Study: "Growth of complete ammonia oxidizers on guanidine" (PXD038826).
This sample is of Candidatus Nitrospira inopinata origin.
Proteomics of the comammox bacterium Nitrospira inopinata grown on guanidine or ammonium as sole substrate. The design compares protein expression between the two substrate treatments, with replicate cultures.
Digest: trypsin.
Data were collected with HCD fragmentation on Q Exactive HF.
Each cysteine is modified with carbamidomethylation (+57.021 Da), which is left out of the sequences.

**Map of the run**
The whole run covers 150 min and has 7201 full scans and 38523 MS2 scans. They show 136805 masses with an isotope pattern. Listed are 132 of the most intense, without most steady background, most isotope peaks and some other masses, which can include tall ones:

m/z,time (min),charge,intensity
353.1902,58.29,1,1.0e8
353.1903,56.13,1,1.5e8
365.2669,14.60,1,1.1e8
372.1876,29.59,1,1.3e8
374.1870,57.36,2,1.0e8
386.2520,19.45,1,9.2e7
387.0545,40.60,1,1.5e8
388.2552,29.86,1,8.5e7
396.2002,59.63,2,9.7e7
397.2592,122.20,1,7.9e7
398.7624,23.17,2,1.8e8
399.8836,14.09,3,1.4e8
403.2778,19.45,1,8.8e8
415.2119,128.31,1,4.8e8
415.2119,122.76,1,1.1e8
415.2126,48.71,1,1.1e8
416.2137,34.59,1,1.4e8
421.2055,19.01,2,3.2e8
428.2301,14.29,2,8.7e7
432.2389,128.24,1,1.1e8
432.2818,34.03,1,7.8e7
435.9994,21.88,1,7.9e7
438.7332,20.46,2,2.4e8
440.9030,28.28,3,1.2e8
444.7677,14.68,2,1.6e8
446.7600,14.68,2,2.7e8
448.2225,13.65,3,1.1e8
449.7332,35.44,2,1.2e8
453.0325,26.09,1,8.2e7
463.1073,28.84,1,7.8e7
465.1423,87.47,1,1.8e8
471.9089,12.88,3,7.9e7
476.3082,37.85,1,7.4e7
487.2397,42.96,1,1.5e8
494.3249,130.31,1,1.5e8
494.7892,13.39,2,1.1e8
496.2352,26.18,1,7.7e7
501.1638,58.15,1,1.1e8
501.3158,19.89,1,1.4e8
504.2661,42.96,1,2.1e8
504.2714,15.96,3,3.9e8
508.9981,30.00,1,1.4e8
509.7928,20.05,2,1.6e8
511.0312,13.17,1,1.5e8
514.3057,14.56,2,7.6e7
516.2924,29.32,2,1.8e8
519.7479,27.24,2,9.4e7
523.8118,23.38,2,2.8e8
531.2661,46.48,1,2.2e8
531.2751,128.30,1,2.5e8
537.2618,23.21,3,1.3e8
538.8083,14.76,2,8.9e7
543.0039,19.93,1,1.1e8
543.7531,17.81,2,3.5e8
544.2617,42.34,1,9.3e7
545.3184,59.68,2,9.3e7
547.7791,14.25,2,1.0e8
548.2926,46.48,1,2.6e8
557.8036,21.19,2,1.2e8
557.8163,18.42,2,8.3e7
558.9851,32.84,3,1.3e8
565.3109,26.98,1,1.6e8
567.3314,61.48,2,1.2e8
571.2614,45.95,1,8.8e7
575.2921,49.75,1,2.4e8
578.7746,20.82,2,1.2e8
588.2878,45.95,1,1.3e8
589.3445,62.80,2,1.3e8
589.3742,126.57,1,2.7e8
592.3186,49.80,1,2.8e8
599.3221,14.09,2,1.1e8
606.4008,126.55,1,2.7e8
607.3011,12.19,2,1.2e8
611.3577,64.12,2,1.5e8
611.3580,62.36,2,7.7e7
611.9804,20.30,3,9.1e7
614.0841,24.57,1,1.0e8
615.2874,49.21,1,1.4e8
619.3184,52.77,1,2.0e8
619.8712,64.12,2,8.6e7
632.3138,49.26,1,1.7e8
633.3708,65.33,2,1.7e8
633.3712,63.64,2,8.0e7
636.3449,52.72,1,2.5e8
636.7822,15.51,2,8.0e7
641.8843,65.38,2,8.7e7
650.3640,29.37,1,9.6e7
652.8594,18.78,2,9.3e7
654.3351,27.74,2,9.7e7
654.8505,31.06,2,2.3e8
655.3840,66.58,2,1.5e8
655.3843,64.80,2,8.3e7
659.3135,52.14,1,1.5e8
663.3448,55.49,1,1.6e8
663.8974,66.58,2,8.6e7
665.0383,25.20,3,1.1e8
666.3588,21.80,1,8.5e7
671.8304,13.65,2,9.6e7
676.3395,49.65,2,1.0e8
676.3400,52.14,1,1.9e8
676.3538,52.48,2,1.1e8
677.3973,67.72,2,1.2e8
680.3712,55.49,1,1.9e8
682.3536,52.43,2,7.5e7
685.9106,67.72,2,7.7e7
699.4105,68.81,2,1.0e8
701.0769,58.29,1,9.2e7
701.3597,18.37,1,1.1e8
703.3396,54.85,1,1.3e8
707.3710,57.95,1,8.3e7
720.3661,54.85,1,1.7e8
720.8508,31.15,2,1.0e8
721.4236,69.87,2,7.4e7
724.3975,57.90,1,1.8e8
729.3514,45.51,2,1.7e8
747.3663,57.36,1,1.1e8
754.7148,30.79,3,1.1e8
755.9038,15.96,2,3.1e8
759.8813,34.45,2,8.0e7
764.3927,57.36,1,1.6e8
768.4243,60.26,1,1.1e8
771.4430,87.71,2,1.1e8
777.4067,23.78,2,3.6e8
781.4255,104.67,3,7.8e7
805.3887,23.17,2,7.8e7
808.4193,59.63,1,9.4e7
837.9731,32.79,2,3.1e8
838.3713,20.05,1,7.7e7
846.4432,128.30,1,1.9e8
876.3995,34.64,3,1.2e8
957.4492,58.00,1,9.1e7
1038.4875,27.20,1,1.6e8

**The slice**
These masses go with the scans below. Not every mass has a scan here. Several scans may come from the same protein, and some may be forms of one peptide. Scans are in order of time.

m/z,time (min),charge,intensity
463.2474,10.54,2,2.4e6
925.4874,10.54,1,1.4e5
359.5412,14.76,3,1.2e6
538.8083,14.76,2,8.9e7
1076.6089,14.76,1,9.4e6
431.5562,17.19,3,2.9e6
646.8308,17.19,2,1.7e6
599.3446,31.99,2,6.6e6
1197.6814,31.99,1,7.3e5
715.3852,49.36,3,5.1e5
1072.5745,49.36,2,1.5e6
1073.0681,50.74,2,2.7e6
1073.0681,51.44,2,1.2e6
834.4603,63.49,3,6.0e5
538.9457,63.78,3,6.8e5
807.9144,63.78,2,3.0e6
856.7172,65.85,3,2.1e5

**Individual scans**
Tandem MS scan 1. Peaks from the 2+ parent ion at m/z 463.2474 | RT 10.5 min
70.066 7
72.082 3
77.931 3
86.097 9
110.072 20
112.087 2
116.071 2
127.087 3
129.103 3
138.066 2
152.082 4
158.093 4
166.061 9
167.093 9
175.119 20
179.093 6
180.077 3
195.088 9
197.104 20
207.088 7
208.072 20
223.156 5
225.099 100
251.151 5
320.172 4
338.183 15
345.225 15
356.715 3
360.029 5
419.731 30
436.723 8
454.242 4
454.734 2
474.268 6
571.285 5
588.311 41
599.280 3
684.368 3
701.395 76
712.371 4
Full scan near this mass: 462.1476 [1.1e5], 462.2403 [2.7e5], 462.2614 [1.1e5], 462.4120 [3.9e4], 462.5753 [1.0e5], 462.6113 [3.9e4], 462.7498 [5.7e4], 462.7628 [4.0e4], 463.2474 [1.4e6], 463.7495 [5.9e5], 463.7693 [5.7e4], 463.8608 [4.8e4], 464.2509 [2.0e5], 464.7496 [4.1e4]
Fragment assignments:
86.097,imm(L/I)
110.072,imm(H)
112.087,imm(R-NH3)
158.093,y1-NH3
175.119,y1
197.104,a2
207.088,b2-H2O
223.156,int HL-CO
225.099,b2
251.151,int HL
320.172,b3-H2O
338.183,b3
345.225,y3
419.731,y7++
454.242,parent-H2O++
454.734,parent-NH3++
474.268,y4
571.285,y5-NH3
588.311,y5
684.368,y6-NH3
701.395,y6
Best hit: SHLNEGIR - almost certain, 99%

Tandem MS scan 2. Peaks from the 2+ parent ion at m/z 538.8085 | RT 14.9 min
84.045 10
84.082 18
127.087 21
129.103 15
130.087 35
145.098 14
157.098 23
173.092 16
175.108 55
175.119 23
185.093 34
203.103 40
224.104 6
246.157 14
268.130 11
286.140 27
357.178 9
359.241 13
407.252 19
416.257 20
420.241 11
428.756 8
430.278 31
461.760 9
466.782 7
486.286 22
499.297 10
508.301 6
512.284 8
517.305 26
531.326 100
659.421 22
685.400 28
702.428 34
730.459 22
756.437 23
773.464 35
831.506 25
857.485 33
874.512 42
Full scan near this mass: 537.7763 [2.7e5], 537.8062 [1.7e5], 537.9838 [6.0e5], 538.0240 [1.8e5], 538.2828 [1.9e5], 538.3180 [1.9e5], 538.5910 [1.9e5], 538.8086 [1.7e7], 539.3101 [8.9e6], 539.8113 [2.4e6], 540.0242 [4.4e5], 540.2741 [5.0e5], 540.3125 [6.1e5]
Fragment assignments:
145.098,int TA-CO
173.092,int TA
175.108,a2
175.119,y1
185.093,b2-H2O
203.103,b2
246.157,y2
286.140,b3-H2O
357.178,b4-H2O
359.241,y3
428.756,y8-H2O++
430.278,y4
531.326,y5
685.400,y6-NH3
702.428,y6
756.437,y7-NH3
773.464,y7
857.485,y8-NH3
874.512,y8
Best hit: TTTAK[+43.0058]TALAR - highly likely, 90%

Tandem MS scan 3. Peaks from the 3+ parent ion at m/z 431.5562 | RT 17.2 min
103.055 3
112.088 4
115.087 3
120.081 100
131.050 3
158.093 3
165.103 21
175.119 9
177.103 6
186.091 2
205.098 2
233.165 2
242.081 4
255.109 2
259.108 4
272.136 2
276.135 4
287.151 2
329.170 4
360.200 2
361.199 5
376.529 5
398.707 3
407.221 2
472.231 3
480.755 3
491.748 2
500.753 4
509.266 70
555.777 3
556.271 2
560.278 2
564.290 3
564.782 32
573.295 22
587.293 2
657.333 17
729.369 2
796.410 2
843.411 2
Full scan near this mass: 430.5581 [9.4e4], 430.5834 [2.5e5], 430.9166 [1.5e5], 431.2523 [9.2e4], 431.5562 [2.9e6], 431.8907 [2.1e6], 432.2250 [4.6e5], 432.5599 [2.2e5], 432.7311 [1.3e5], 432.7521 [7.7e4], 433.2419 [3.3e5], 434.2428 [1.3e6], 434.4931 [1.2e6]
Fragment assignments:
112.088,imm(R-NH3)
120.081,imm(F)
158.093,y1-NH3
175.119,y1
177.103,int GF-CO
205.098,int GF
259.108,b2-NH3
272.136,y2-NH3
276.135,b2
329.170,y6++
360.200,y3
361.199,int GFR
398.707,y7-NH3++
407.221,y7++
480.755,y8++
500.753,y9-NH3++
509.266,y9++
560.278,y5
564.290,y10-H2O++
564.782,y10-NH3++
573.295,y10++
657.333,y6
796.410,y7-NH3
Best hit: FQGFRPEAANR - almost certain, 99%

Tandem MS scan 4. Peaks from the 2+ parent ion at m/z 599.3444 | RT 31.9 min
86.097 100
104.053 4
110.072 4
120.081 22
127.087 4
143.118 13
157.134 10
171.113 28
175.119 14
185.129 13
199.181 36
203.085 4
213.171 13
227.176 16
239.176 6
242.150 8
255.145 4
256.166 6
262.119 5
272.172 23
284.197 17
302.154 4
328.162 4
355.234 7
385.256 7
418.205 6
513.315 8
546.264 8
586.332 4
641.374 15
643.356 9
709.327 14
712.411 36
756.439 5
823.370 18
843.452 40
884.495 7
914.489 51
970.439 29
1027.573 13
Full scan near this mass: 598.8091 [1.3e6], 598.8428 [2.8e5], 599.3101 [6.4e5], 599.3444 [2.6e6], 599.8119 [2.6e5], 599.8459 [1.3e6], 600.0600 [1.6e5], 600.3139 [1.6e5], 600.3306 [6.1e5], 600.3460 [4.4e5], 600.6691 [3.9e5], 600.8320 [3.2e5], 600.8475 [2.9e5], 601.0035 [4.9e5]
Fragment assignments:
86.097,imm(L/I)
104.053,imm(M)
143.118,a2
157.134,int AI-CO
171.113,b2
175.119,y1
185.129,int AI
203.085,int AM
242.150,int QL
255.145,y2-NH3
256.166,int AIA
272.172,y2
284.197,b3
328.162,int AQQ
355.234,b4
385.256,y3
513.315,y4
641.374,y5
712.411,y6
843.452,y7
914.489,y8
1027.573,y9
Best hit: VAIAMAQQLPR - almost certain, 99%

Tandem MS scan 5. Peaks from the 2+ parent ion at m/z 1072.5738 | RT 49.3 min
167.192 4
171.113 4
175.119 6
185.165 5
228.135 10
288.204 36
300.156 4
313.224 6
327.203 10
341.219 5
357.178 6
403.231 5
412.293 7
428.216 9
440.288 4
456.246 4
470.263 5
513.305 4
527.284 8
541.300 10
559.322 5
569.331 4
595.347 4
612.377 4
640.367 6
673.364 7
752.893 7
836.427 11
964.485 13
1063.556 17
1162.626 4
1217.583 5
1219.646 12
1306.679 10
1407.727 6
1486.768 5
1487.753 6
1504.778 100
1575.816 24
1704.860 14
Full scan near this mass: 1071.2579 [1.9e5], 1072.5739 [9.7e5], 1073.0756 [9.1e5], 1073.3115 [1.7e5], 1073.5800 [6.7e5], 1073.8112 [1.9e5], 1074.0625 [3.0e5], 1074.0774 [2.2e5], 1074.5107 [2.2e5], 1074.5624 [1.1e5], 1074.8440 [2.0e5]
Fragment assignments:
171.113,int LG
175.119,y1
185.165,a2
228.135,int VQ
288.204,y2
300.156,int GLE
327.203,b4
341.219,int LGGL
357.178,int GGLE
403.231,y3
412.293,a5
440.288,b5
541.300,int PTSGVV
559.322,y5
569.331,b6
612.377,a7
640.367,b7
673.364,y6
752.893,y14++
836.427,y7
964.485,y8
1063.556,y9
1162.626,y10
1219.646,y11
1306.679,y12
1407.727,y13
1486.768,y14-H2O
1487.753,y14-NH3
1504.778,y14
1575.816,y15
1704.860,y16
Best hit: VLGGLEAPTSGVVQYNGVDLR - almost certain, 99%

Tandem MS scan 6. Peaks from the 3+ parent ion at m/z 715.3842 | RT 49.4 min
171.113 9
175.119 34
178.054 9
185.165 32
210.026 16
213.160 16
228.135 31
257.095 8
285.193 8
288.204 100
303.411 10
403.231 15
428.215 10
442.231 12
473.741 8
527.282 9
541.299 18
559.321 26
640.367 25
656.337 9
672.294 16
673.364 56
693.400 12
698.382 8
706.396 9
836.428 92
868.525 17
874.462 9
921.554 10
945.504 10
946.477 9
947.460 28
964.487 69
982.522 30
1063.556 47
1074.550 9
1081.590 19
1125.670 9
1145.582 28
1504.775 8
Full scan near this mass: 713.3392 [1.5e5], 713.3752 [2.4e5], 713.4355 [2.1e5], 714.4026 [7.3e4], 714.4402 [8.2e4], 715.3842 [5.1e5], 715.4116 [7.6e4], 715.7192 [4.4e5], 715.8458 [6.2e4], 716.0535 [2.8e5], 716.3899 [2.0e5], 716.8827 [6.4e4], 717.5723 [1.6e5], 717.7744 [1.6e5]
The same neutral mass as scan 5, at another charge and at about the same time. Shared peaks include scan 5's y2, y3, y5, y6, y7, y8, y9 and y14.
Fragment assignments:
171.113,int LG
175.119,y1
185.165,a2
213.160,b2
228.135,int VQ
288.204,y2
403.231,y3
442.231,int PTSGV
473.741,y8-H2O++
541.299,int PTSGVV
559.321,y5
640.367,b7
656.337,y6-NH3
673.364,y6
836.428,y7
946.477,y8-H2O
947.460,y8-NH3
964.487,y8
982.522,b11
1063.556,y9
1081.590,b12
1504.775,y14
Best hit: VLGGLEAPTSGVVQYNGVDLR - almost certain, 99%

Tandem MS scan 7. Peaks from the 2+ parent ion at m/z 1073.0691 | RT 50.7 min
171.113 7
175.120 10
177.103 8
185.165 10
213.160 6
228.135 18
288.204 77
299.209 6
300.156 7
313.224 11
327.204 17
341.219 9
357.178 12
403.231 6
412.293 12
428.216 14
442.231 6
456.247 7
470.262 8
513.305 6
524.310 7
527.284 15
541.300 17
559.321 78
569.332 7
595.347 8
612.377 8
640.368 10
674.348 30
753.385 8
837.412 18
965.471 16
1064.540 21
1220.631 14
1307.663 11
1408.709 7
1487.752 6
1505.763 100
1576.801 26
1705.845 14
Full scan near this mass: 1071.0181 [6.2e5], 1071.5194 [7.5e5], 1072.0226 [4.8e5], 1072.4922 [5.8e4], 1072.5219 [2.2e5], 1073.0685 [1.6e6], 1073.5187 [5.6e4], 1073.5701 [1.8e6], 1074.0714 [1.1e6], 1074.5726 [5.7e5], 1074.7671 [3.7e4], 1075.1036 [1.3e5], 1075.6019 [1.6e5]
Relative to scan 5, this peptide measures about 0.99 Da heavier. The peaks in common include scan 5's b4, b6, b7, y1, y2, y3 and y5. Shifted by that mass: scan 5's y6 to 674.348, y7 to 837.412, y8 to 965.471, y9 to 1064.540, y11 to 1220.631.
Fragment assignments:
171.113,int LG
175.120,y1
185.165,a2
213.160,b2
228.135,int VQ
288.204,y2
299.209,a4
300.156,int GLE
327.204,b4
341.219,int LGGL
357.178,int GGLE
403.231,y3
442.231,int PTSGV
541.300,int PTSGVV
559.321,y5
569.332,b6
612.377,a7
640.368,b7
674.348,y6
753.385,y14++
837.412,y7
965.471,y8
1064.540,y9
1220.631,y11
1307.663,y12
1408.709,y13
1487.752,y14-H2O
1505.763,y14
1576.801,y15
1705.845,y16
Best hit: VLGGLEAPTSGVVQYN[+0.9840]GVDLR - almost certain, 99%

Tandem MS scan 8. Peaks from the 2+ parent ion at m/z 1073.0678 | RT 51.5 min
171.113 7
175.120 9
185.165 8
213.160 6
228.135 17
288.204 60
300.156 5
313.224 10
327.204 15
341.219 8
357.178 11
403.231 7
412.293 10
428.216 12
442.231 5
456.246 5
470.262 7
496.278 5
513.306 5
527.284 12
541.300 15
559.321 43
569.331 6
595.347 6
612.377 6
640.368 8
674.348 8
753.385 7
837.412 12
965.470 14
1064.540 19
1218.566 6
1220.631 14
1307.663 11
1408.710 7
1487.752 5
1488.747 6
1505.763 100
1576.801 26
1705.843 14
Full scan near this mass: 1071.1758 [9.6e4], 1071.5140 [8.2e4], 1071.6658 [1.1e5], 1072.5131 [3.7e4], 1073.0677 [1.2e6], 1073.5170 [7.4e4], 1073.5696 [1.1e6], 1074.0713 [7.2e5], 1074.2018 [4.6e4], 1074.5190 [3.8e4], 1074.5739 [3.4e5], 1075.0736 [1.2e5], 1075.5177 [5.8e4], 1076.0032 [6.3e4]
The same precursor as scan 7. The peaks in common include that scan's y9, y11, y12, y13, y14, y14++, y15 and y16.
Fragment assignments:
171.113,int LG
175.120,y1
185.165,a2
213.160,b2
228.135,int VQ
288.204,y2
300.156,int GLE
327.204,b4
341.219,int LGGL
357.178,int GGLE
403.231,y3
442.231,int PTSGV
541.300,int PTSGVV
559.321,y5
569.331,b6
612.377,a7
640.368,b7
674.348,y6
753.385,y14++
837.412,y7
965.470,y8
1064.540,y9
1220.631,y11
1307.663,y12
1408.710,y13
1487.752,y14-H2O
1488.747,y14-NH3
1505.763,y14
1576.801,y15
1705.843,y16
Best hit: VLGGLEAPTSGVVQYN[+0.9840]GVDLR - almost certain, 99%

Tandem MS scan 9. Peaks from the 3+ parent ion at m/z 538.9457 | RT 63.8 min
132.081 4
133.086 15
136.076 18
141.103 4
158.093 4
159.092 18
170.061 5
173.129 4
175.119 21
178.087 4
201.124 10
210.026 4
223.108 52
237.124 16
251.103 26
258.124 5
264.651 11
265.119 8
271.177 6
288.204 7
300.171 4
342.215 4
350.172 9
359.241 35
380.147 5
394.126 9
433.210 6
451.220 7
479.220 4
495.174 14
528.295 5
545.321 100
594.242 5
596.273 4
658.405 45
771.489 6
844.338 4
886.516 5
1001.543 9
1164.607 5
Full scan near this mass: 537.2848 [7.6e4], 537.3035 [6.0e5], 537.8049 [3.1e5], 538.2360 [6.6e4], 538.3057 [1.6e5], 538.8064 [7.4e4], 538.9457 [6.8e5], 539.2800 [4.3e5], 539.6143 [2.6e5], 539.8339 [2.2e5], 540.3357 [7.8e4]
Fragment assignments:
136.076,imm(Y)
158.093,y1-NH3
159.092,imm(W)
173.129,int VT-CO
175.119,y1
201.124,int VT
223.108,a2
237.124,int TY-CO
251.103,b2
258.124,int WA
264.651,y4-NH3++
265.119,int TY
271.177,y2-NH3
288.204,y2
300.171,int IW
342.215,y3-NH3
350.172,b3
359.241,y3
380.147,int TYD
394.126,int YDD
433.210,b4-H2O
451.220,b4
495.174,int TYDD
528.295,y4-NH3
545.321,y4
596.273,b5-H2O
658.405,y5
771.489,y6
844.338,b7
886.516,y7
1001.543,y8
1164.607,y9
Best hit: SYVTYDDIIWALR - almost certain, 99%

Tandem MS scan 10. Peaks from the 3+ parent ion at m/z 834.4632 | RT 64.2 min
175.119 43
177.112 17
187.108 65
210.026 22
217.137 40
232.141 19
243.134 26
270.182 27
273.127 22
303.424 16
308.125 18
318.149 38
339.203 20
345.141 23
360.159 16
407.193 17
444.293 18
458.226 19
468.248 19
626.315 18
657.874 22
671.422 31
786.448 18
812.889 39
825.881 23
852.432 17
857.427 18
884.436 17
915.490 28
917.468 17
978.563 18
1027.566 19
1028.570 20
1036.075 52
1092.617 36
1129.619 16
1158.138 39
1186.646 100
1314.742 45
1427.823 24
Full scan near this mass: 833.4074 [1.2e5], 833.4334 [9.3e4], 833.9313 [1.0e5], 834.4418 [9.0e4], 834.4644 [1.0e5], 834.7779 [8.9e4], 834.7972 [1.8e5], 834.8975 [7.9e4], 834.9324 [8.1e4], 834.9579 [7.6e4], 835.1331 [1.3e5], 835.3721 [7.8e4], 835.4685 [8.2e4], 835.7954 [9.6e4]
Fragment assignments:
175.119,y1
187.108,b2
232.141,y2
243.134,int IE
270.182,int VLG
318.149,b3
360.159,int MID
444.293,y4
657.874,y12++
671.422,y6
786.448,y7
915.490,y8
978.563,y18++
1027.566,y19-NH3++
1028.570,y9
1036.075,y19++
1092.617,y20++
1129.619,y10
1158.138,y21++
1186.646,y11
1314.742,y12
1427.823,y13
Best hit: SVMIDSQLSLLKGTIEDNIVLGR - almost certain, 99%

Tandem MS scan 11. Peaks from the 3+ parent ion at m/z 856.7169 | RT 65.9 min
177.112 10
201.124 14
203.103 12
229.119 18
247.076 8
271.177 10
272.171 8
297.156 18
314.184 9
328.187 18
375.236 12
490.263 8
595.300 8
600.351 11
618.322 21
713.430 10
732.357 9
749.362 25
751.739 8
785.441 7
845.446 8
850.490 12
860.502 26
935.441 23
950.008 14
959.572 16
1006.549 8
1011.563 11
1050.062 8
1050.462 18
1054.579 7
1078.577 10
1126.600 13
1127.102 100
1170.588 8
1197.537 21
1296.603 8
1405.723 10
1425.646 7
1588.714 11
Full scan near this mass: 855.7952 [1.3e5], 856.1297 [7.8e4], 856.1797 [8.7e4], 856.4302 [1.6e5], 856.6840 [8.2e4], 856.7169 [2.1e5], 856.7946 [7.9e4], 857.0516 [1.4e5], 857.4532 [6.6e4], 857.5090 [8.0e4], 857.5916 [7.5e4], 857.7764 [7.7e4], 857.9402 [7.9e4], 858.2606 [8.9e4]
Fragment assignments:
203.103,b2
375.236,y3
490.263,y4
618.322,y5
749.362,y6
935.441,y7
1050.462,y8
1197.537,y9
1296.603,y10
1425.646,y11
1588.714,y12
Best hit: TTMDMAEAKYEVFDWMQDISR via the M+1 peak - almost certain, 99%

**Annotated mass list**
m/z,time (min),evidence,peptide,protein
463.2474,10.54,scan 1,SHLNEGIR,"Putative ABC-type transport system, ATPase and permease component (A0A0S4KQ57)"
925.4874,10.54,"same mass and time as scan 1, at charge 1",SHLNEGIR,"Putative ABC-type transport system, ATPase and permease component (A0A0S4KQ57)"
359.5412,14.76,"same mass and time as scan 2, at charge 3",TTTAK[+43.0058]TALAR,"Putative ABC-type transport system, ATPase and permease component (A0A0S4KQ57)"
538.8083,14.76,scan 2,TTTAK[+43.0058]TALAR,"Putative ABC-type transport system, ATPase and permease component (A0A0S4KQ57)"
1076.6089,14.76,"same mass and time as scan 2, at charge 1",TTTAK[+43.0058]TALAR,"Putative ABC-type transport system, ATPase and permease component (A0A0S4KQ57)"
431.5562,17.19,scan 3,FQGFRPEAANR,"Putative ABC-type transport system, ATPase and permease component (A0A0S4KQ57)"
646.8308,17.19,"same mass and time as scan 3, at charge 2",FQGFRPEAANR,"Putative ABC-type transport system, ATPase and permease component (A0A0S4KQ57)"
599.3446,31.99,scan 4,VAIAMAQQLPR,"Putative ABC-type transport system, ATPase and permease component (A0A0S4KQ57)"
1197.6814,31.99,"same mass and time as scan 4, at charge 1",VAIAMAQQLPR,"Putative ABC-type transport system, ATPase and permease component (A0A0S4KQ57)"
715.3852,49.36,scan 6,VLGGLEAPTSGVVQYNGVDLR,"Putative ABC-type transport system, ATPase and permease component (A0A0S4KQ57)"
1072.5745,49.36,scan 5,VLGGLEAPTSGVVQYNGVDLR,"Putative ABC-type transport system, ATPase and permease component (A0A0S4KQ57)"
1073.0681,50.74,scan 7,VLGGLEAPTSGVVQYN[+0.9840]GVDLR,"Putative ABC-type transport system, ATPase and permease component (A0A0S4KQ57)"
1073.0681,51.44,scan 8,VLGGLEAPTSGVVQYN[+0.9840]GVDLR,"Putative ABC-type transport system, ATPase and permease component (A0A0S4KQ57)"
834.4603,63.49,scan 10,SVMIDSQLSLLKGTIEDNIVLGR,"Putative ABC-type transport system, ATPase and permease component (A0A0S4KQ57)"
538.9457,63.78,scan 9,SYVTYDDIIWALR,"Putative ABC-type transport system, ATPase and permease component (A0A0S4KQ57)"
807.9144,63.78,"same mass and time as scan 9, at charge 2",SYVTYDDIIWALR,"Putative ABC-type transport system, ATPase and permease component (A0A0S4KQ57)"
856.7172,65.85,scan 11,TTMDMAEAKYEVFDWMQDISR via the M+1 peak,"Putative ABC-type transport system, ATPase and permease component (A0A0S4KQ57)"

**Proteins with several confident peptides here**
- Scans 1, 2, 3, 4, 5, 6, 7, 8, 9, 10 and 11: 8 peptides of Putative ABC-type transport system, ATPase and permease component (NITINOP_0489, A0A0S4KQ57, Candidatus Nitrospira). These scans cover residues 104-114, 117-127, 191-211, 338-345, 380-410 and 422-457 of its 558 residues.